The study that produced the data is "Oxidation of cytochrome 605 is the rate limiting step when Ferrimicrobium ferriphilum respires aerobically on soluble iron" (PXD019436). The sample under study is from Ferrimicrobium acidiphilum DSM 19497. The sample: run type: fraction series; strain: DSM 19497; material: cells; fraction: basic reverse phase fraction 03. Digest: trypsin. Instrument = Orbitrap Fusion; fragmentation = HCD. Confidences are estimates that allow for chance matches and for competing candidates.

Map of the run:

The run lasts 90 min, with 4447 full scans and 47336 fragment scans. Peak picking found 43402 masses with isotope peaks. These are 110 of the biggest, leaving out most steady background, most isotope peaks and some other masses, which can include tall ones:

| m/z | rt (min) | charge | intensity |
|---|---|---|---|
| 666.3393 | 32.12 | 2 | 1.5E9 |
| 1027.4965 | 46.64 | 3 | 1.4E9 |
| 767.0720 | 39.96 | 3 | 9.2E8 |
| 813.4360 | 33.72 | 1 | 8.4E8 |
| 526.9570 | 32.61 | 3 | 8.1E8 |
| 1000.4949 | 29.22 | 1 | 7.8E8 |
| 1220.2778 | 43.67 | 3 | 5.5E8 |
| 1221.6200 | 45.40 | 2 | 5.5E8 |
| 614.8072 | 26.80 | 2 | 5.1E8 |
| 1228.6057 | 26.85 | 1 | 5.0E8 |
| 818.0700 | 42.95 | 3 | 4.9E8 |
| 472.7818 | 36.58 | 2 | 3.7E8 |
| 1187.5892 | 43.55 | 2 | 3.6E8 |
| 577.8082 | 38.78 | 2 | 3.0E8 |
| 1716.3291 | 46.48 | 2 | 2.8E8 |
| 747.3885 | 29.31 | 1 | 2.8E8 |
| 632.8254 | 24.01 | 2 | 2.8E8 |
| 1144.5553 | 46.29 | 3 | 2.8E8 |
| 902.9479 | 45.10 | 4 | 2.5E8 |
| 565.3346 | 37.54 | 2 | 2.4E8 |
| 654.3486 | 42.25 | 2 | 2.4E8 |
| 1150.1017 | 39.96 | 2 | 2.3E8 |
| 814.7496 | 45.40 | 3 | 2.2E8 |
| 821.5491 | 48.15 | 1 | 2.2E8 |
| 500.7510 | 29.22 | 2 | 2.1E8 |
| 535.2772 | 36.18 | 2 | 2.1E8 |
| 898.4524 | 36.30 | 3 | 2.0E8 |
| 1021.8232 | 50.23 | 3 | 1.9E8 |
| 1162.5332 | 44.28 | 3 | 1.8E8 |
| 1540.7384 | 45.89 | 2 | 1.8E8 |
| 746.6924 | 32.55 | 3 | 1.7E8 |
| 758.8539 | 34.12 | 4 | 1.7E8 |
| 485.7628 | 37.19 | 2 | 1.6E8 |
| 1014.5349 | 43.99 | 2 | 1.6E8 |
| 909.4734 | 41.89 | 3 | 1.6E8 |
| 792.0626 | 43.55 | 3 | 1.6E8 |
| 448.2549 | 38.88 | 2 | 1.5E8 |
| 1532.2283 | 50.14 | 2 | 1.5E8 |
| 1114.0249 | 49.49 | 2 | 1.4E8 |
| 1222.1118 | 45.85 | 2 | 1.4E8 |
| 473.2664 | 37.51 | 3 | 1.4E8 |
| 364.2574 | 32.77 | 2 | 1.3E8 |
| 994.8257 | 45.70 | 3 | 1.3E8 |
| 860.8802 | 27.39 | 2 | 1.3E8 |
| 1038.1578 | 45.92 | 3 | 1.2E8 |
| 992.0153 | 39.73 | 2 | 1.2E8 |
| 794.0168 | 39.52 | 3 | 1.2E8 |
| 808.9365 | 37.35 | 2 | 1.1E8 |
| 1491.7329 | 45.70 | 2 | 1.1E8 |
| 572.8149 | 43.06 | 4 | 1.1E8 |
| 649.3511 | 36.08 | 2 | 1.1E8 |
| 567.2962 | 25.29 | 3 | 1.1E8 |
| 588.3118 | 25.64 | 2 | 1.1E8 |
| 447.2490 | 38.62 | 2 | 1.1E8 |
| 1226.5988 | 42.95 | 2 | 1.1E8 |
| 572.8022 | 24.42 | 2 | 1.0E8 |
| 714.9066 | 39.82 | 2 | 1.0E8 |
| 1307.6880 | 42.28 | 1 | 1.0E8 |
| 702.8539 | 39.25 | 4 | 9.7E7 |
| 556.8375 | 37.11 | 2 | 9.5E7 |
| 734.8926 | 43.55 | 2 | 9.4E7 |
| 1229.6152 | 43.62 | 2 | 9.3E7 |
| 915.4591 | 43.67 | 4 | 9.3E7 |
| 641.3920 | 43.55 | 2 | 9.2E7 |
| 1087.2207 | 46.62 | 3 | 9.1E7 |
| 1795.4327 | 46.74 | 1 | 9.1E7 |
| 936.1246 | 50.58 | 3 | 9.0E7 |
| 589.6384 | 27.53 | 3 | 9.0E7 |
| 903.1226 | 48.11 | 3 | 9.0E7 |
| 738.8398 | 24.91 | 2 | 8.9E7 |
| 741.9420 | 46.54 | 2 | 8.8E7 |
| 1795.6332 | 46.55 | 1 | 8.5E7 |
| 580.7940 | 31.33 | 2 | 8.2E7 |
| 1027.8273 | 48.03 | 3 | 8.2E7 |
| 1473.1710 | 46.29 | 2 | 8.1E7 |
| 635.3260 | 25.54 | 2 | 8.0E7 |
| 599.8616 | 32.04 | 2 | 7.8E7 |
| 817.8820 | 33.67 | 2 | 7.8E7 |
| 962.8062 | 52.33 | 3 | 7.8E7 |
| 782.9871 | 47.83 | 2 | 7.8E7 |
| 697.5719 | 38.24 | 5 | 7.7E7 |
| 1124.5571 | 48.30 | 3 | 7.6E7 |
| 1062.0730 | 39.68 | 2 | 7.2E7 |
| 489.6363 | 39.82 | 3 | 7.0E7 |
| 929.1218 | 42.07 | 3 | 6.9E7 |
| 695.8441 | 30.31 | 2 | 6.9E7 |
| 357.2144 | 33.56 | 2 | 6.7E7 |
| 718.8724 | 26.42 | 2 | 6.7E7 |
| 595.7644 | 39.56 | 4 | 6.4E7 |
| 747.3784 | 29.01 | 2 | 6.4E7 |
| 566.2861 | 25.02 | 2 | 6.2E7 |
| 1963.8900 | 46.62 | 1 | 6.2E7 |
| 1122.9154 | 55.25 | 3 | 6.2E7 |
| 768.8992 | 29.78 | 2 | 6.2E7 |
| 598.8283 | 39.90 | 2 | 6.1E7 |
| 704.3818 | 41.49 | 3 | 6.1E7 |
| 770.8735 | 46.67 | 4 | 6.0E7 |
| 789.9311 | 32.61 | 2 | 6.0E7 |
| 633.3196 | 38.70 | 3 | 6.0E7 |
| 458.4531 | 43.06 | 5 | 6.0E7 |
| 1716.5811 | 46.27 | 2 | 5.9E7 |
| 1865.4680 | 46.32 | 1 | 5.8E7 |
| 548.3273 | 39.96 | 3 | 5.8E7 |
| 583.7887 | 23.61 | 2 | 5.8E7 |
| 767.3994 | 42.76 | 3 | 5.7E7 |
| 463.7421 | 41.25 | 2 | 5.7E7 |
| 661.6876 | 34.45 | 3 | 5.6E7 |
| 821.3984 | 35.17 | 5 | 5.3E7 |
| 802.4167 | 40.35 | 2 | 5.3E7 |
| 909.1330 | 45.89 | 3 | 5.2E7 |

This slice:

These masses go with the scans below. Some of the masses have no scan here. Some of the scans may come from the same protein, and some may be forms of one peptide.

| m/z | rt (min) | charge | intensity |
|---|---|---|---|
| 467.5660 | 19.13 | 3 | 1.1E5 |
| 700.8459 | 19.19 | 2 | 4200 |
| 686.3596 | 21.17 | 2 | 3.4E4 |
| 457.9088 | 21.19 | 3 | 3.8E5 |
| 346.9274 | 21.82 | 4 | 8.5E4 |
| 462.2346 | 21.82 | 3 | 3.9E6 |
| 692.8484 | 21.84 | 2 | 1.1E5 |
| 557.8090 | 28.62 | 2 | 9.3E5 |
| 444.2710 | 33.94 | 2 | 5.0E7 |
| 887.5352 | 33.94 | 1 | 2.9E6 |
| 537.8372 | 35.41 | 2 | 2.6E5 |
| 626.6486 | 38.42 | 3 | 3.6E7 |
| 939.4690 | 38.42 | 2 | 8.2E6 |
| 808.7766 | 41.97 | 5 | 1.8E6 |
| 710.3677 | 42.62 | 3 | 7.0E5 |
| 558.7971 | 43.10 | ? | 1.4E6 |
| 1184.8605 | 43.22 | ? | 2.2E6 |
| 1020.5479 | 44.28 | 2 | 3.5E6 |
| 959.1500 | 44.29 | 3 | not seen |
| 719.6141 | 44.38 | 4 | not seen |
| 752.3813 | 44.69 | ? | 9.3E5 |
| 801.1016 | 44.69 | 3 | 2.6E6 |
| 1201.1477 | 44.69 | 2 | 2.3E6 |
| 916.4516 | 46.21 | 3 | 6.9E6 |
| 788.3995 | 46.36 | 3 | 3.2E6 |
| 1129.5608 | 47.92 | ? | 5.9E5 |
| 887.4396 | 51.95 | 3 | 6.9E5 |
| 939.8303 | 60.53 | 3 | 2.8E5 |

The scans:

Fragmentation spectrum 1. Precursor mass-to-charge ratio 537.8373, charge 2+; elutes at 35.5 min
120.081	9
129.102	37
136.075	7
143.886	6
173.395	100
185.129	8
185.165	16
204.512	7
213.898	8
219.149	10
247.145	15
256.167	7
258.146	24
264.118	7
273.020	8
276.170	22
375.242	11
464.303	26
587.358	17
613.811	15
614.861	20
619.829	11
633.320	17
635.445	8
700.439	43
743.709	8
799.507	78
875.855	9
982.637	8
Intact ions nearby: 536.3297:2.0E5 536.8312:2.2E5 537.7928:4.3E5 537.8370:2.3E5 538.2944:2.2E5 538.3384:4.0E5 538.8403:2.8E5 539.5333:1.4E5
Explained peaks: 587.358: y5 | 700.439: y6 | 799.507: y7 | 464.303: y8 2+ | 276.170: b2 | 375.242: b3 | 120.081: immonium F
Call: FKVLELVAR - confident, 99%

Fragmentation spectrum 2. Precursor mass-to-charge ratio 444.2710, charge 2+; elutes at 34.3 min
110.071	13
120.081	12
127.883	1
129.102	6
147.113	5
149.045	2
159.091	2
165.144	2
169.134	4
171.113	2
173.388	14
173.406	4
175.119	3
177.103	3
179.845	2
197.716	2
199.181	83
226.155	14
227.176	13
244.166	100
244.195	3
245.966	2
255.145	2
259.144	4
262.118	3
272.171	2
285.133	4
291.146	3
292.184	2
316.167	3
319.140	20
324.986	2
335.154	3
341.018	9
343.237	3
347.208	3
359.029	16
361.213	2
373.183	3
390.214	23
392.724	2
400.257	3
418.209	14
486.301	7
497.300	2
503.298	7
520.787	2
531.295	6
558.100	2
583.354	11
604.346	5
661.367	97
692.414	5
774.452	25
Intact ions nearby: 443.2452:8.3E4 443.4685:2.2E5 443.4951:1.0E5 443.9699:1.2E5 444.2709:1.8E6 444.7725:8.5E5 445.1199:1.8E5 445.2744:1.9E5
Explained peaks: 147.113: y1 | 244.166: y2 | 343.237: y3 | 400.257: y4 | 604.346: y6 | 661.367: y7 | 774.452: y8 | 227.176: b2 | 129.102: y1-H2O | 226.155: y2-H2O | 199.181: a2 | 171.113: internal LG | 262.118: internal GGF | 319.140: internal GGFG | 120.081: immonium F
Call: LLGGFGVPK - confident, 99%

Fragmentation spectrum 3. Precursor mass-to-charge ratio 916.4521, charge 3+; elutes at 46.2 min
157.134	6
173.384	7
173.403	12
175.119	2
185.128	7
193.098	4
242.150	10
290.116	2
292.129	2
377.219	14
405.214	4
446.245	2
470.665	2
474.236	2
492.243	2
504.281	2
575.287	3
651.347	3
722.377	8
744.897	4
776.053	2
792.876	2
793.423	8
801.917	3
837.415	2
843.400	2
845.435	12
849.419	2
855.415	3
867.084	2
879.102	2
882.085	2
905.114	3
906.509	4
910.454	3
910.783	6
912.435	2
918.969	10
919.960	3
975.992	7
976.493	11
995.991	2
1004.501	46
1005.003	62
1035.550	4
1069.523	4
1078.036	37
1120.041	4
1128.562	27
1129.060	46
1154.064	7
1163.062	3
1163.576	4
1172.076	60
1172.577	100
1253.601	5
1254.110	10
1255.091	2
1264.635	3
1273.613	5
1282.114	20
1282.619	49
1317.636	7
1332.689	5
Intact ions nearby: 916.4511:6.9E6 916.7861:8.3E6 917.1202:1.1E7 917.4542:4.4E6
Explained peaks: 175.119: y1 | 504.281: y4 | 651.347: y5 | 722.377: y6 | 793.423: y7 | 906.509: y8 | 1035.550: y9 | 1332.689: y12 | 744.897: y13 2+ | 801.917: y14 2+ | 845.435: y15 2+ | 918.969: y16 2+ | 975.992: y17 2+ | 1004.501: y18 2+ | 1078.036: y19 2+ | 1128.562: y20 2+ | 1172.076: y21 2+ | 1253.601: y22 2+ | 1282.114: y23 2+ | 1317.636: y24 2+ | 185.128: b2 | 242.150: b3 | 405.214: b4 | 492.243: b5 | 995.991: y18-NH3 2+ | 1069.523: y19-NH3 2+ | 1120.041: y20-NH3 2+ | 1163.062: y21-H2O 2+ | 1273.613: y23-NH3 2+ | 474.236: b5-H2O | 575.287: b6-H2O | 157.134: a2 | 377.219: a4 | 910.454: precursor-H2O 3+ | 910.783: precursor-NH3 3+ | 292.129: internal AGY | 976.493: y17 2+ 13C | 1005.003: y18 2+ 13C | 1129.060: y20 2+ 13C | 1172.577: y21 2+ 13C | 1254.110: y22 2+ 13C | 1282.619: y23 2+ 13C
Call: LAGYSTFGNFSNRPAEELAAFLSER - confident, 99%

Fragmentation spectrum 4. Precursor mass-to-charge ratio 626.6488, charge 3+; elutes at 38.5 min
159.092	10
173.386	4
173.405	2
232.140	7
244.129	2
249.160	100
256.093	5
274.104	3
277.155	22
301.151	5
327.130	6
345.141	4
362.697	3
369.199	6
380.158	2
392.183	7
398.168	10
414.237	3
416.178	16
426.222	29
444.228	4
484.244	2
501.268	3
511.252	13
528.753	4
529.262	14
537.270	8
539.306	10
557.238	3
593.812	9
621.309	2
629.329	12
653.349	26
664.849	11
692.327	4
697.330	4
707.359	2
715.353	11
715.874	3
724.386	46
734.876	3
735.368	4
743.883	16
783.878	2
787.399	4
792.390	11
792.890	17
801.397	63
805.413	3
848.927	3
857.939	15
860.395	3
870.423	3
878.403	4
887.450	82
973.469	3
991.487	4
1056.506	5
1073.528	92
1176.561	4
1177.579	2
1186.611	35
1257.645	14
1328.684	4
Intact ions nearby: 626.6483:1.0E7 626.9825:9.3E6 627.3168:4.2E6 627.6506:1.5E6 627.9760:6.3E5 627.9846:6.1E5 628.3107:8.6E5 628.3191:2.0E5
Explained peaks: 232.140: y2 | 369.199: y3 | 426.222: y4 | 539.306: y5 | 653.349: y6 | 724.386: y7 | 362.697: y7 2+ | 887.450: y8 | 444.228: y8 2+ | 1073.528: y9 | 537.270: y9 2+ | 1186.611: y10 | 593.812: y10 2+ | 1257.645: y11 | 629.329: y11 2+ | 1328.684: y12 | 664.849: y12 2+ | 743.883: y14 2+ | 801.397: y15 2+ | 857.939: y16 2+ | 277.155: b2 | 392.183: b3 | 692.327: b7 | 805.413: b8 | 991.487: b9 | 707.359: y7-NH3 | 870.423: y8-NH3 | 1056.506: y9-NH3 | 528.753: y9-NH3 2+ | 734.876: y14-H2O 2+ | 735.368: y14-NH3 2+ | 792.390: y15-H2O 2+ | 792.890: y15-NH3 2+ | 848.927: y16-H2O 2+ | 787.399: b8-H2O | 249.160: a2 | 244.129: internal TAA | 256.093: internal DGT-H2O | 274.104: internal DGT | 301.151: internal GTAA | 345.141: internal DGTA | 159.092: immonium W
Call: YLDGTAALWYANIGHGR - confident, 99%

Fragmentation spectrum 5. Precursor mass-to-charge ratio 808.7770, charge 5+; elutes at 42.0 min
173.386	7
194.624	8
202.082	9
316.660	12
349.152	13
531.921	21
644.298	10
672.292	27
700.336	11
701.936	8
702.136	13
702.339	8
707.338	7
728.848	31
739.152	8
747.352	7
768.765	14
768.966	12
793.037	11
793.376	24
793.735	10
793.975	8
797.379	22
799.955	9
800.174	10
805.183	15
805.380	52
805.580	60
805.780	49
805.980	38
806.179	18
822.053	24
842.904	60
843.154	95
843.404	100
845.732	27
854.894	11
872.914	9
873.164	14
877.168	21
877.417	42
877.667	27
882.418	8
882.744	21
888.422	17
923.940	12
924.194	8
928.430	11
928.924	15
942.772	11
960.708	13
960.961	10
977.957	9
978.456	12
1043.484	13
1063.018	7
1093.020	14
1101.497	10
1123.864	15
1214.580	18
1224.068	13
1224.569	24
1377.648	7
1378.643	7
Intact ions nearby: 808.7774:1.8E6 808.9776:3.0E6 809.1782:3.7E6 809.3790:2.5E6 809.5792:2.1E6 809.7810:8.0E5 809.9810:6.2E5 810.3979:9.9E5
Explained peaks: 194.624: y3 2+ | 316.660: y5 2+ | 700.336: y12 2+ | 728.848: y13 2+ | 797.379: y14 2+ | 531.921: y14 3+ | 854.894: y15 2+ | 928.430: y16 2+ | 977.957: y17 2+ | 1063.018: y19 2+ | 793.037: y21 3+ | 822.053: y22 3+ | 845.732: y23 3+ | 888.422: y24 3+ | 942.772: y25 3+ | 739.152: y32 5+ | 202.082: b2 | 349.152: b3 | 672.292: b5 | 1101.497: b9 | 1214.580: b10 | 1377.648: b11 | 1043.484: b18 2+ | 1093.020: b19 2+ | 1224.068: b21 2+ | 644.298: a5 | 805.183: precursor-H2O 5+ | 805.380: precursor-NH3 5+ | 793.376: y21 3+ 13C | 805.580: precursor-NH3 5+ 13C | 805.780: precursor-NH3 5+ 13C2 | 805.980: precursor-NH3 5+ 13C3 | 928.924: y16 2+ 13C | 978.456: y17 2+ 13C | 1224.569: b21 2+ 13C | 1378.643: b11 13C
Call: SNFWHPFGQLYQASHDAVVFDHGSGVYVFDEDGRR - confident, 99%

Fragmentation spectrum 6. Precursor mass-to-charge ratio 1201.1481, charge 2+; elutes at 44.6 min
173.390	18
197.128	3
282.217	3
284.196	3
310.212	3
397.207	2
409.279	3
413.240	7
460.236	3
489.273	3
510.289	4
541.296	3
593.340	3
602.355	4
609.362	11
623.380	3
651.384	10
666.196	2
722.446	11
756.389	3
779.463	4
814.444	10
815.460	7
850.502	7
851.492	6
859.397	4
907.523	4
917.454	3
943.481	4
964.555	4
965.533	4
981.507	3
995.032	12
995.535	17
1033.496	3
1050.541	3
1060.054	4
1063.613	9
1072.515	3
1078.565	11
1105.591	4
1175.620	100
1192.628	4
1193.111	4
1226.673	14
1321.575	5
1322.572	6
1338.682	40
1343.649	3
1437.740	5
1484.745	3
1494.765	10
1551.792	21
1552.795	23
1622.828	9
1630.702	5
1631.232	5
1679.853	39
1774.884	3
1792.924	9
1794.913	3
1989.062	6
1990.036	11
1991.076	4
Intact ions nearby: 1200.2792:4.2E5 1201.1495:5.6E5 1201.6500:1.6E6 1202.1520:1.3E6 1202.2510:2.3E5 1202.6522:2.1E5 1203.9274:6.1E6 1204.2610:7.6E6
Explained peaks: 593.340: y5 | 981.507: y9 | 1078.565: y10 | 1175.620: y11 | 1338.682: y12 | 1437.740: y13 | 1494.765: y14 | 1551.792: y15 | 1622.828: y16 | 1679.853: y17 | 1792.924: y18 | 1989.062: y20 | 995.032: y20 2+ | 284.196: b3 | 413.240: b4 | 510.289: b5 | 609.362: b6 | 722.446: b7 | 779.463: b8 | 850.502: b9 | 907.523: b10 | 964.555: b11 | 1063.613: b12 | 1226.673: b13 | 1050.541: y21-H2O 2+ | 1192.628: precursor-NH3 2+ | 197.128: internal PV | 310.212: internal PVI | 397.207: internal AEPV | 995.535: y20 2+ 13C | 1552.795: y15 13C
Call: VIAEPVIGAGGVYPPPAGYFASLR - confident, 99%

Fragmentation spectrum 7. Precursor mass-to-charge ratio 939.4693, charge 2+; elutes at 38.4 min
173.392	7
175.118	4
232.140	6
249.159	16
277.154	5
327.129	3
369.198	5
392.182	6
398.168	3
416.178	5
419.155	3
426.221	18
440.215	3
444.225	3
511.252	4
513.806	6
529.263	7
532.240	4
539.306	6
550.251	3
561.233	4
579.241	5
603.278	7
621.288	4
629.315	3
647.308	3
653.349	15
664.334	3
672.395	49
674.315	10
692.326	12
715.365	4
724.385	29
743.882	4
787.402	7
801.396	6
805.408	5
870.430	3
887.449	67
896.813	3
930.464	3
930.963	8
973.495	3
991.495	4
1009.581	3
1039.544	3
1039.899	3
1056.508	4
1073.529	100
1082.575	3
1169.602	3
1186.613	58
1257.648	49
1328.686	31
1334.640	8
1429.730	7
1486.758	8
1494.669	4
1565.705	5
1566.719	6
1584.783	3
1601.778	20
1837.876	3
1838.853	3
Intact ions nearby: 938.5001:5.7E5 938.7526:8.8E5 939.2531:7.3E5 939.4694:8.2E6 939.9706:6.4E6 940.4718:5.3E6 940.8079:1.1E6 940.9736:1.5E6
Same neutral mass as scan 4, at another charge and at about the same time. Shared peaks include scan 4's y8, y8 2+, y9, y10, y11, y12, y14 2+ and y15 2+.
Explained peaks: 175.118: y1 | 232.140: y2 | 369.198: y3 | 426.221: y4 | 539.306: y5 | 653.349: y6 | 724.385: y7 | 887.449: y8 | 444.225: y8 2+ | 1073.529: y9 | 1186.613: y10 | 1257.648: y11 | 1328.686: y12 | 1429.730: y13 | 715.365: y13 2+ | 1486.758: y14 | 743.882: y14 2+ | 1601.778: y15 | 801.396: y15 2+ | 277.154: b2 | 392.182: b3 | 550.251: b5 | 621.288: b6 | 692.326: b7 | 805.408: b8 | 991.495: b9 | 870.430: y8-NH3 | 1056.508: y9-NH3 | 532.240: b5-H2O | 603.278: b6-H2O | 674.315: b7-H2O | 787.402: b8-H2O | 249.159: a2 | 664.334: a7 | 930.464: precursor-H2O 2+ | 930.963: precursor-NH3 2+
Call: YLDGTAALWYANIGHGR - confident, 99%

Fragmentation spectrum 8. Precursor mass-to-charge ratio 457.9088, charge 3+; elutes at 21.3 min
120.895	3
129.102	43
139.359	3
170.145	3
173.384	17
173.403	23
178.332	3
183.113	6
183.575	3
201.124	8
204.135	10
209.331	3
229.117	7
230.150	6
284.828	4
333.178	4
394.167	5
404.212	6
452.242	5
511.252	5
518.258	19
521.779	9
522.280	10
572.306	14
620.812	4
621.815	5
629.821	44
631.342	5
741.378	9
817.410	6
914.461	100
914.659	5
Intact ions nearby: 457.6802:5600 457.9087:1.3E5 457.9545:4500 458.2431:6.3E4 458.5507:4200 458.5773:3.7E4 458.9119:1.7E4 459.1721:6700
Explained peaks: 204.135: y2 | 333.178: y3 | 404.212: y4 | 518.258: y5 | 631.342: y6 | 817.410: y8 | 914.461: y9 | 521.779: y10 2+ | 572.306: y11 2+ | 629.821: y12 2+ | 229.117: b2 | 741.378: b7 | 129.102: y1-H2O | 620.812: y12-H2O 2+ | 201.124: a2 | 230.150: internal TK | 511.252: internal PGEIN | 522.280: y10 2+ 13C
Call: LDTKPGEINAEGK - confident, 99%

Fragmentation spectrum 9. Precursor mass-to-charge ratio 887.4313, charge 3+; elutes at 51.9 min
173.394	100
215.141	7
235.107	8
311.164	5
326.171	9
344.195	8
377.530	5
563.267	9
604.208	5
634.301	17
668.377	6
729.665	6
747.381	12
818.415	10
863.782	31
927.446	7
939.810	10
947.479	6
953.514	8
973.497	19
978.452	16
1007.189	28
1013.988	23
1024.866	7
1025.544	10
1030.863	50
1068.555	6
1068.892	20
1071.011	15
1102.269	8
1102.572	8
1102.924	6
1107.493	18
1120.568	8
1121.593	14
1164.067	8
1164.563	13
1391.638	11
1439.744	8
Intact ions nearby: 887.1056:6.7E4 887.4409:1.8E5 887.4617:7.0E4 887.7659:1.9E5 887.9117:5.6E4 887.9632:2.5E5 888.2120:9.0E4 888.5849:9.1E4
Explained peaks: 563.267: y4 | 634.301: y5 | 747.381: y6 | 818.415: y7 | 978.452: y8 | 1107.493: y9 | 1391.638: y13 | 668.377: b6 | 953.514: b9 | 1121.593: b11 | 1439.744: b15
Call: WPTIAVIDGPAFGGGLEC[+57.0215]ALAC[+57.0215]DLR with an M+1 precursor - fairly confident, 90%

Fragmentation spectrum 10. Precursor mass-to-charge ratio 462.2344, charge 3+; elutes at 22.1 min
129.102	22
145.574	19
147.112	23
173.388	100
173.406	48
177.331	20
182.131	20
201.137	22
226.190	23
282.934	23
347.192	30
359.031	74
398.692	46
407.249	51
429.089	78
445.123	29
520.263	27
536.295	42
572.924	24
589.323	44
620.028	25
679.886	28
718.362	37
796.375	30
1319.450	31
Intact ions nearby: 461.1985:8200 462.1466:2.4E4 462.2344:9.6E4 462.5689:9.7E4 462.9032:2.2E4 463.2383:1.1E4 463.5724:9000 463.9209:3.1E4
Explained peaks: 147.112: y1 | 347.192: y3 | 589.323: y5 | 718.362: y6 | 407.249: b3 | 536.295: b4 | 796.375: b6 | 398.692: b6 2+ | 129.102: y1-H2O
Call: IRHEMELEAEK - confident, 99%

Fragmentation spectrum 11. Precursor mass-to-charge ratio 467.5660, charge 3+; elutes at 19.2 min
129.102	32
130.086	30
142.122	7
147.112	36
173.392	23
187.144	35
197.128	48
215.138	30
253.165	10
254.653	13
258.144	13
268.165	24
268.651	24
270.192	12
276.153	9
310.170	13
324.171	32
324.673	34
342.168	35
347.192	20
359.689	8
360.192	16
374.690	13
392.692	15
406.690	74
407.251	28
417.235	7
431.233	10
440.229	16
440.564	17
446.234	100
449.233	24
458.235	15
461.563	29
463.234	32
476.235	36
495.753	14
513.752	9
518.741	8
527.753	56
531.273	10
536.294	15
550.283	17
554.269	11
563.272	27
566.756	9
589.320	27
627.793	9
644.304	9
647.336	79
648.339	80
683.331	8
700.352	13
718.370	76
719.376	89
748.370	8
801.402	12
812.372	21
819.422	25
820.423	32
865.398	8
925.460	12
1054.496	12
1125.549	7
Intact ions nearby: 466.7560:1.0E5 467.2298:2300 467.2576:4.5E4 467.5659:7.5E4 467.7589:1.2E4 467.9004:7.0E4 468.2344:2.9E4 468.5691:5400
Against scan 10, this peptide measures about 15.99 Da heavier. Recurring here: scan 10's b3, b4, y1, y3 and y5. Shifted by that mass, divided by the ion's charge: that scan's b6 to 812.372, b6 2+ to 406.690.
Explained peaks: 147.112: y1 | 276.153: y2 | 347.192: y3 | 476.235: y4 | 589.320: y5 | 359.689: y6 2+ | 865.398: y7 | 644.304: y10 2+ | 270.192: b2 | 407.251: b3 | 536.294: b4 | 268.651: b4 2+ | 683.331: b5 | 342.168: b5 2+ | 812.372: b6 | 406.690: b6 2+ | 925.460: b7 | 463.234: b7 2+ | 1054.496: b8 | 527.753: b8 2+ | 563.272: b9 2+ | 627.793: b10 2+ | 129.102: y1-H2O | 130.086: y1-NH3 | 258.144: y2-H2O | 700.352: y6-H2O | 801.402: y7-CH4SO | 253.165: b2-NH3 | 748.370: b6-CH4SO | 554.269: b9-H2O 2+ | 446.234: precursor-CH4SO 3+ | 461.563: precursor-H2O 3+
Call: IRHEM[+15.9949]ELEAEK - confident, 99%

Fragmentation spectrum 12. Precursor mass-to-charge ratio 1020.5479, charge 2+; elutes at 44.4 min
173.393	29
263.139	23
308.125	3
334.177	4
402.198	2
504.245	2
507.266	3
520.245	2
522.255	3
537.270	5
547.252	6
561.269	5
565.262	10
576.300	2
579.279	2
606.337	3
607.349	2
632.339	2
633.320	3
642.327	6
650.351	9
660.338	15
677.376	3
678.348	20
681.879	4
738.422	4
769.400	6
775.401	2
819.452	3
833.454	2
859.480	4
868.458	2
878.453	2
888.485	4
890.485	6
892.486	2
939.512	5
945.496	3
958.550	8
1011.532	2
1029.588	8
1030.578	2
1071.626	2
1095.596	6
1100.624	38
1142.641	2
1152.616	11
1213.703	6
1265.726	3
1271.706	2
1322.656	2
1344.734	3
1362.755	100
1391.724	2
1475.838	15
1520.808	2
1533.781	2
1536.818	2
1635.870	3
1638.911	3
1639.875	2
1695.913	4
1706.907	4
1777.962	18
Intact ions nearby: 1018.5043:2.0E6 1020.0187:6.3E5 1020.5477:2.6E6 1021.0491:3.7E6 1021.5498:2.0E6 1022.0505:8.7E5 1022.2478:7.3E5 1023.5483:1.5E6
Explained peaks: 263.139: y2 | 334.177: y3 | 769.400: y8 | 868.458: y9 | 939.512: y10 | 1095.596: y12 | 1152.616: y13 | 1362.755: y15 | 681.879: y15 2+ | 1475.838: y16 | 738.422: y16 2+ | 1638.911: y17 | 1695.913: y18 | 402.198: b5 | 565.262: b6 | 678.348: b7 | 775.401: b8 | 888.485: b9 | 945.496: b10 | 1271.706: b14 | 1536.818: b17 | 1635.870: b18 | 1706.907: b19 | 1777.962: b20 | 547.252: b6-H2O | 660.338: b7-H2O | 537.270: a6 | 650.351: a7 | 1011.532: precursor-H2O 2+ | 308.125: internal SGY
Call: GVTSGYLPLGGVAVAGHVAAPF - confident, 99%

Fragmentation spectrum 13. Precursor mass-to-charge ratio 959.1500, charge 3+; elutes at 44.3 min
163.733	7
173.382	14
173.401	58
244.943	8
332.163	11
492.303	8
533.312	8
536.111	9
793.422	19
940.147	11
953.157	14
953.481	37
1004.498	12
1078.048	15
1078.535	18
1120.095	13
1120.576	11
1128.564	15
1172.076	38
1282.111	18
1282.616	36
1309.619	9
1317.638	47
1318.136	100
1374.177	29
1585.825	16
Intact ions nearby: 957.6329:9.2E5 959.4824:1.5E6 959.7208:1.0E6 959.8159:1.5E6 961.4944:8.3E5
Compared with scan 3, this peptide measures about 128.09 Da heavier. The peaks in common include that scan's y7, y18 2+, y19 2+, y20 2+, y21 2+, y23 2+ and y24 2+. Moved by the same mass: that scan's b4 to 533.312 (b5 here).
Explained peaks: 793.422: y7 | 1004.498: y18 2+ | 1078.048: y19 2+ | 1128.564: y20 2+ | 1172.076: y21 2+ | 1282.111: y23 2+ | 1317.638: y24 2+ | 1374.177: y25 2+ | 533.312: b5 | 1585.825: y14-NH3 | 953.157: precursor-H2O 3+ | 953.481: precursor-NH3 3+ | 1282.616: y23 2+ 13C | 1318.136: y24 2+ 13C
Call: KLAGYSTFGNFSNRPAEELAAFLSER - fairly confident, 90%

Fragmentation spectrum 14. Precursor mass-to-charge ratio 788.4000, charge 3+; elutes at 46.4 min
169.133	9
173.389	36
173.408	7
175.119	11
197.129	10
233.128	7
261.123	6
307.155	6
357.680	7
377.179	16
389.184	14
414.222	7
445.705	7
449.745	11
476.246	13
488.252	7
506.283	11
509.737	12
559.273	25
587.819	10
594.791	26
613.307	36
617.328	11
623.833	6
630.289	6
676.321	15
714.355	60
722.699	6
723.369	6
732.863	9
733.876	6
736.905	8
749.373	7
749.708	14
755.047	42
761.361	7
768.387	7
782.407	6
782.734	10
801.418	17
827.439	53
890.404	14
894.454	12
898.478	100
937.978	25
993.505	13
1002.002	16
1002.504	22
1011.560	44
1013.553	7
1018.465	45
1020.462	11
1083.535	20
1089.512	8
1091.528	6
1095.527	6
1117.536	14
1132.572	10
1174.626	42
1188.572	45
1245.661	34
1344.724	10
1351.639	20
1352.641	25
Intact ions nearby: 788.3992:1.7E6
Explained peaks: 175.119: y1 | 377.179: y3 | 476.246: y4 | 613.307: y5 | 307.155: y5 2+ | 714.355: y6 | 357.680: y6 2+ | 827.439: y7 | 414.222: y7 2+ | 898.478: y8 | 449.745: y8 2+ | 1011.560: y9 | 506.283: y9 2+ | 1174.626: y10 | 587.819: y10 2+ | 1245.661: y11 | 1344.724: y12 | 736.905: y13 2+ | 801.418: y14 2+ | 894.454: y15 2+ | 937.978: y16 2+ | 1002.002: y17 2+ | 1083.535: y18 2+ | 722.699: y18 3+ | 197.129: b2 | 488.252: b4 | 761.361: b6 | 890.404: b7 | 1018.465: b8 | 1117.536: b9 | 1188.572: b10 | 1351.639: b11 | 993.505: b17 2+ | 169.133: a2 | 1002.504: y17 2+ 13C | 1352.641: b11 13C
Call: PVYQSWEQVAYIAITHVSDR with an M+1 precursor - tentative, 45%; or VPYQSWEQVAYIAITHVSDR with an M+1 precursor - doubtful, 30%; or other - doubtful, 25%
Two adjacent residues could be the other way round.

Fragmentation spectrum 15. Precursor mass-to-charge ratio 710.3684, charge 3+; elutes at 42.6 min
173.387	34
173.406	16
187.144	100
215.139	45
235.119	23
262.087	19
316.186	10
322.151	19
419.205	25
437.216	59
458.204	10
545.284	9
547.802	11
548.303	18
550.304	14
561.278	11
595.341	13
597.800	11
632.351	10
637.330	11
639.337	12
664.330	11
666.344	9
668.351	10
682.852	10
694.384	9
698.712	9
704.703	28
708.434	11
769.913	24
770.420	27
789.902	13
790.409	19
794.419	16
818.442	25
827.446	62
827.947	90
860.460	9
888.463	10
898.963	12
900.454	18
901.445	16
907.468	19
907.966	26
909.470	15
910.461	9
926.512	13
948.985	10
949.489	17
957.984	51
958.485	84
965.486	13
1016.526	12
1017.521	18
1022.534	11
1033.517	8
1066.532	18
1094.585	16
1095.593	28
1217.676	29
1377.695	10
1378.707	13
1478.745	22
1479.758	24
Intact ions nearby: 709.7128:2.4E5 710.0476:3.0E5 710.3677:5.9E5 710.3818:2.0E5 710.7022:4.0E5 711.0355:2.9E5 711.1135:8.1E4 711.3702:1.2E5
Explained peaks: 437.216: y4 | 550.304: y5 | 794.419: y7 | 1022.534: y9 | 632.351: y11 2+ | 827.446: y15 2+ | 907.468: y16 2+ | 957.984: y17 2+ | 215.139: b2 | 316.186: b3 | 668.351: b12 2+ | 790.409: b14 2+ | 322.151: y3-H2O | 419.205: y4-H2O | 769.913: y14-H2O 2+ | 818.442: y15-H2O 2+ | 948.985: y17-H2O 2+ | 458.204: b4-H2O | 545.284: b10-H2O 2+ | 187.144: a2 | 704.703: precursor-NH3 3+ | 235.119: internal PH | 262.087: internal TC[+57.0215] | 770.420: y14-H2O 2+ 13C | 827.947: y15 2+ 13C | 907.966: y16 2+ 13C | 949.489: y17-H2O 2+ 13C | 958.485: y17 2+ 13C
Call: TLTC[+57.0215]PVGHLQLDMLLPHSP - fairly confident, 90%

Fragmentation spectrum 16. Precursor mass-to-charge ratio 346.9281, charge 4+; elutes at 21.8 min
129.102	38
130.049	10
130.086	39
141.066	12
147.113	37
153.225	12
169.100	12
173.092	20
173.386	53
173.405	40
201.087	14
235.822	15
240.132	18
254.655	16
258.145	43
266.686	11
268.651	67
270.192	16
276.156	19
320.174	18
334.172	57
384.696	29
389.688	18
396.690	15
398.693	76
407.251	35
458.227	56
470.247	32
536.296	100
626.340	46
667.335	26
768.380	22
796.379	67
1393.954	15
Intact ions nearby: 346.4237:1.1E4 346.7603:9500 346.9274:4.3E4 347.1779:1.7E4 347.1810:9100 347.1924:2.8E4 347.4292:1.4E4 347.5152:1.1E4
Same neutral mass as scan 10, at another charge and at about the same time. Shared peaks include scan 10's b3, b4, b6, b6 2+ and y1.
Explained peaks: 147.113: y1 | 276.156: y2 | 270.192: b2 | 407.251: b3 | 536.296: b4 | 268.651: b4 2+ | 667.335: b5 | 334.172: b5 2+ | 796.379: b6 | 398.693: b6 2+ | 129.102: y1-H2O | 130.086: y1-NH3 | 258.145: y2-H2O | 458.227: y4-H2O | 389.688: b6-H2O 2+ | 768.380: a6 | 173.092: internal EA-CO | 201.087: internal EA
Call: IRHEMELEAEK - confident, 99%

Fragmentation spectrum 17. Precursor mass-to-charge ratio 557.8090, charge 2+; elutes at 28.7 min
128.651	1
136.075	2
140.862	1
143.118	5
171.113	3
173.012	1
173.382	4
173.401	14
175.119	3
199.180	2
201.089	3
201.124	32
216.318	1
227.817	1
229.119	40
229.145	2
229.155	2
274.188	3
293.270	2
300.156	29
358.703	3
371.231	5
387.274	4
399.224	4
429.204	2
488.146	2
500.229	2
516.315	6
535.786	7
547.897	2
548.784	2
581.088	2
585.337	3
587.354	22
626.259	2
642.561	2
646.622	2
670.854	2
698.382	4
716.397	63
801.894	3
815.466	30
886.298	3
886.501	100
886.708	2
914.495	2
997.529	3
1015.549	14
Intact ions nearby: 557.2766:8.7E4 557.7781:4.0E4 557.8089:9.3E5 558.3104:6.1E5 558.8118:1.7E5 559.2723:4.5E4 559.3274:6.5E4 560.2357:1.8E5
Explained peaks: 175.119: y1 | 274.188: y2 | 387.274: y3 | 516.315: y4 | 587.354: y5 | 716.397: y6 | 358.703: y6 2+ | 815.466: y7 | 886.501: y8 | 1015.549: y9 | 229.119: b2 | 300.156: b3 | 399.224: b4 | 698.382: y6-H2O | 997.529: y9-H2O | 201.124: a2 | 371.231: a4 | 143.118: internal AV-CO | 171.113: internal AV | 201.089: internal EA
Call: VEAVEAEIVR - confident, 99%

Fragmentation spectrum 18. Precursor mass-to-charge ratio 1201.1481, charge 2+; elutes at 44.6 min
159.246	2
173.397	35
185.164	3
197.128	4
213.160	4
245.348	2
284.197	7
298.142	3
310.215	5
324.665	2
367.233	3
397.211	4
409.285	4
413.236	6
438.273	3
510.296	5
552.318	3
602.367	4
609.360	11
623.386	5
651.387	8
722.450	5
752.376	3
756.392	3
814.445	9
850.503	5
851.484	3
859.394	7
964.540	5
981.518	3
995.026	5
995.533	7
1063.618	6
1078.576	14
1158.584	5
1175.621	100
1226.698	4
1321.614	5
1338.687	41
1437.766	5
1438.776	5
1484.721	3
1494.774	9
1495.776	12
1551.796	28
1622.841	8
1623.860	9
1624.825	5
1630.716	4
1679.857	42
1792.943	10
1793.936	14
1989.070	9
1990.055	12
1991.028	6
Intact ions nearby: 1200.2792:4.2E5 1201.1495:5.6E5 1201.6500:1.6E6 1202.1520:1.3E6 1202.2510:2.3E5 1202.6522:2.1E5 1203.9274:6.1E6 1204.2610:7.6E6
The same precursor as scan 6 and at about the same time. The peaks in common include that scan's y13, y14, y15, y16, y17, y18, y20 and y20 2+.
Explained peaks: 981.518: y9 | 1078.576: y10 | 1175.621: y11 | 1338.687: y12 | 1437.766: y13 | 1494.774: y14 | 1551.796: y15 | 1622.841: y16 | 1679.857: y17 | 1792.943: y18 | 1989.070: y20 | 995.026: y20 2+ | 213.160: b2 | 284.197: b3 | 413.236: b4 | 510.296: b5 | 609.360: b6 | 722.450: b7 | 850.503: b9 | 964.540: b11 | 1063.618: b12 | 1158.584: y11-NH3 | 185.164: a2 | 197.128: internal PV | 298.142: internal AEP | 310.215: internal PVI | 367.233: internal PVIG | 397.211: internal AEPV | 438.273: internal PVIGA | 995.533: y20 2+ 13C | 1438.776: y13 13C | 1495.776: y14 13C | 1793.936: y18 13C
Call: VIAEPVIGAGGVYPPPAGYFASLR - confident, 99%

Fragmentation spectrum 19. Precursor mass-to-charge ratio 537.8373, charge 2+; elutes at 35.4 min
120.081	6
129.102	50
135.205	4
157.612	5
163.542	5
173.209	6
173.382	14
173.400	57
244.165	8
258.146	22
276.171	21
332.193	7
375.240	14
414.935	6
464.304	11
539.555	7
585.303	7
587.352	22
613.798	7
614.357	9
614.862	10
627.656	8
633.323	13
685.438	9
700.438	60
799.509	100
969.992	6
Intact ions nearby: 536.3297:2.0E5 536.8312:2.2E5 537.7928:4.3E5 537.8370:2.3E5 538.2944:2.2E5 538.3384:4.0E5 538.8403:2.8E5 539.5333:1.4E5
Same precursor as scan 1 and at about the same time. Shared peaks include that scan's b2, b3, y5, y6, y7 and y8 2+.
Explained peaks: 587.352: y5 | 700.438: y6 | 799.509: y7 | 464.304: y8 2+ | 276.171: b2 | 375.240: b3 | 120.081: immonium F
Call: FKVLELVAR - confident, 99%

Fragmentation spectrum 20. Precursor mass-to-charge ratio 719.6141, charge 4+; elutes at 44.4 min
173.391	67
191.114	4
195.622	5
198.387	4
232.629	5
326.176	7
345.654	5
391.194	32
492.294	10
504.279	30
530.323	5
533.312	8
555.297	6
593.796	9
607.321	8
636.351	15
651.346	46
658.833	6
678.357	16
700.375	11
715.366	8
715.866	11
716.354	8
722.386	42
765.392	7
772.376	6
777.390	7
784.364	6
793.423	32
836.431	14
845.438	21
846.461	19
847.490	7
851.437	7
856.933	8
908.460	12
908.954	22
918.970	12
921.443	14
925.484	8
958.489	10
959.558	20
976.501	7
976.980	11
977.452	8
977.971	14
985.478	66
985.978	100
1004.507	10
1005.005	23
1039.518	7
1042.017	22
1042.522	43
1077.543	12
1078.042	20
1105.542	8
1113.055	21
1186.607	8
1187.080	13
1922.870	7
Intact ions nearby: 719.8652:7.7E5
Same neutral mass as scan 13, in a different charge state and at about the same time. Shared peaks include scan 13's b5, y7, y18 2+ and y19 2+.
Explained peaks: 391.194: y3 | 504.279: y4 | 651.346: y5 | 326.176: y5 2+ | 722.386: y6 | 793.423: y7 | 845.438: y15 2+ | 918.970: y16 2+ | 1004.507: y18 2+ | 1078.042: y19 2+ | 533.312: b5 | 925.484: b9 | 1039.518: b10 | 1186.607: b11 | 593.796: b11 2+ | 772.376: b14 2+ | 985.478: b18 2+ | 1042.017: b19 2+ | 1077.543: b20 2+ | 1113.055: b21 2+ | 836.431: y15-H2O 2+ | 851.437: b8-NH3 | 908.460: b9-NH3 | 715.366: precursor-NH3 4+ | 985.978: b18 2+ 13C | 1005.005: y18 2+ 13C | 1042.522: b19 2+ 13C
Call: KLAGYSTFGNFSNRPAEELAAFLSER - confident, 99%

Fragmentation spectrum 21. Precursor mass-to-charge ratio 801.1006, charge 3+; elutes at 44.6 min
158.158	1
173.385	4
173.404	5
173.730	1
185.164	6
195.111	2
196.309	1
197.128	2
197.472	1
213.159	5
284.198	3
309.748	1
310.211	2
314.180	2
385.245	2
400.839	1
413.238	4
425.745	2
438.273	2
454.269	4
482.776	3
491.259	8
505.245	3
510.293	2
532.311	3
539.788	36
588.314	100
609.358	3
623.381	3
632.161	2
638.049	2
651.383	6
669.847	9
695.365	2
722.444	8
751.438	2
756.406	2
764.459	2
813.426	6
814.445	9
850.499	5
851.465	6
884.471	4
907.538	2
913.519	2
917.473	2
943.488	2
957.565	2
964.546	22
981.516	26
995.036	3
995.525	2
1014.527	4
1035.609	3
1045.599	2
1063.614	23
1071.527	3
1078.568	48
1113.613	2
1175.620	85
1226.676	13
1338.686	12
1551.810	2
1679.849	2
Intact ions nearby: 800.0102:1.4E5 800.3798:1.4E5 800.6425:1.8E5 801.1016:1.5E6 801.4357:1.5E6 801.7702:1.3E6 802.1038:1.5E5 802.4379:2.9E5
The same neutral mass as scan 6, in a different charge state and at about the same time. Recurring here: that scan's b13, y9, y10, y11, y12, y15, y17 and y20 2+.
Explained peaks: 756.406: y6 | 813.426: y7 | 884.471: y8 | 981.516: y9 | 491.259: y9 2+ | 1078.568: y10 | 539.788: y10 2+ | 1175.620: y11 | 588.314: y11 2+ | 1338.686: y12 | 669.847: y12 2+ | 1551.810: y15 | 1679.849: y17 | 995.036: y20 2+ | 213.159: b2 | 284.198: b3 | 413.238: b4 | 510.293: b5 | 609.358: b6 | 722.444: b7 | 850.499: b9 | 964.546: b11 | 1063.614: b12 | 1226.676: b13 | 1045.599: b12-H2O | 185.164: a2 | 385.245: a4 | 195.111: internal PP | 197.128: internal PV | 310.211: internal PVI | 438.273: internal PVIGA
Call: VIAEPVIGAGGVYPPPAGYFASLR - confident, 99%

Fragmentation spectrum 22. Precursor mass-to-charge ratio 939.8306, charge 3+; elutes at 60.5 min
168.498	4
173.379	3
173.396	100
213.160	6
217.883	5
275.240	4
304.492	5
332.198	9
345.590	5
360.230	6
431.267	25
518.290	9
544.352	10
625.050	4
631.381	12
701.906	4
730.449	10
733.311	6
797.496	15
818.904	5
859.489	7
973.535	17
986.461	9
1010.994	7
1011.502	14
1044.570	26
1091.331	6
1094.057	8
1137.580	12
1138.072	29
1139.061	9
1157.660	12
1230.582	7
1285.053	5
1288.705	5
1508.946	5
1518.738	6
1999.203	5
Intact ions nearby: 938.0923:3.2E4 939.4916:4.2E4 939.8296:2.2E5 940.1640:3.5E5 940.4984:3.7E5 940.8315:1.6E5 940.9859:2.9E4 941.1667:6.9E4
Explained peaks: 518.290: y4 | 631.381: y5 | 730.449: y6 | 859.489: y7 | 973.535: y8 | 1044.570: y9 | 1157.660: y10 | 1288.705: y11 | 1518.738: y13 | 1010.994: y17 2+ | 1137.580: y20 2+ | 213.160: b2 | 360.230: b3 | 431.267: b4 | 544.352: b5 | 797.496: b8 | 332.198: internal IFA | 733.311: internal PYELDD | 1011.502: y17 2+ 13C | 1138.072: y20 2+ 13C
Call: VIFALPGVPYELDDMLANEVLTELR - confident, 99%

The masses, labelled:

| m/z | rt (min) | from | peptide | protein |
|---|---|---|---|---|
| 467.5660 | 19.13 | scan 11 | IRHEM[+15.9949]ELEAEK | DUF885 domain-containing protein (A0A0D8FX93) |
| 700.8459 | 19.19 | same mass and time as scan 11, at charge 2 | IRHEM[+15.9949]ELEAEK | DUF885 domain-containing protein (A0A0D8FX93) |
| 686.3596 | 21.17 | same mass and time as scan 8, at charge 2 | LDTKPGEINAEGK | Lipoprotein (A0A0D8FY41) |
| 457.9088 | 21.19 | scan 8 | LDTKPGEINAEGK | Lipoprotein (A0A0D8FY41) |
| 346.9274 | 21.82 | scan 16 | IRHEMELEAEK | DUF885 domain-containing protein (A0A0D8FX93) |
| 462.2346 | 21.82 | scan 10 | IRHEMELEAEK | DUF885 domain-containing protein (A0A0D8FX93) |
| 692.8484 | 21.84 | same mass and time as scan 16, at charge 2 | IRHEMELEAEK | DUF885 domain-containing protein (A0A0D8FX93) |
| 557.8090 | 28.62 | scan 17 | VEAVEAEIVR | bioK2 |
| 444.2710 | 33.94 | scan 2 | LLGGFGVPK | Lipoprotein (A0A0D8FY41) |
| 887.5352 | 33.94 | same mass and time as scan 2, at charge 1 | LLGGFGVPK | Lipoprotein (A0A0D8FY41) |
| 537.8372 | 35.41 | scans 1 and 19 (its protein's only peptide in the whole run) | FKVLELVAR | Alternative oxidase (A0A0D8FVW5) (rests on one peptide) |
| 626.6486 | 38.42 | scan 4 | YLDGTAALWYANIGHGR | bioK2 |
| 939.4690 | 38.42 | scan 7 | YLDGTAALWYANIGHGR | bioK2 |
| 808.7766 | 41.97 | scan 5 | SNFWHPFGQLYQASHDAVVFDHGSGVYVFDEDGRR | bioK2 |
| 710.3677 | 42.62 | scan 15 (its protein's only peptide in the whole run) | TLTC[+57.0215]PVGHLQLDMLLPHSP | AsnC family protein (A0A0D8FTP6) (rests on one peptide) |
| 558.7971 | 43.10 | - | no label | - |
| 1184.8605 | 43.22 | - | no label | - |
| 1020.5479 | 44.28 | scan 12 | GVTSGYLPLGGVAVAGHVAAPF | bioK2 |
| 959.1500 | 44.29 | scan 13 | KLAGYSTFGNFSNRPAEELAAFLSER | bioK2 |
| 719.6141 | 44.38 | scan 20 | KLAGYSTFGNFSNRPAEELAAFLSER | bioK2 |
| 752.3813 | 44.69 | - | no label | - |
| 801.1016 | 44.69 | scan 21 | VIAEPVIGAGGVYPPPAGYFASLR | bioK2 |
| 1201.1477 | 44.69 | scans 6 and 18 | VIAEPVIGAGGVYPPPAGYFASLR | bioK2 |
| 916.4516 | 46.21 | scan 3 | LAGYSTFGNFSNRPAEELAAFLSER | bioK2 |
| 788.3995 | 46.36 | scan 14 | PVYQSWEQVAYIAITHVSDR with an M+1 precursor (only a guess) | - |
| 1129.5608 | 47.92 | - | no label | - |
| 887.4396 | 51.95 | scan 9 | WPTIAVIDGPAFGGGLEC[+57.0215]ALAC[+57.0215]DLR with an M+1 precursor | - |
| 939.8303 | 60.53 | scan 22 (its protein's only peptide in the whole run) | VIFALPGVPYELDDMLANEVLTELR | cinA (rests on one peptide) |

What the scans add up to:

- Scans 2 and 8: 2 peptides of Lipoprotein (FEAC_11300, A0A0D8FY41). These scans cover residues 54-62 and 180-192 of its 218 residues.
- Scans 3, 4, 5, 6, 7, 12, 13, 17, 18, 20 and 21: 7 peptides of L-lysine--8-amino-7-oxononanoate transaminase (bioK2, A0A0D8FS89). These scans cover residues 2-53, 66-91, 173-182, 191-214 and 257-278 of its 419 residues.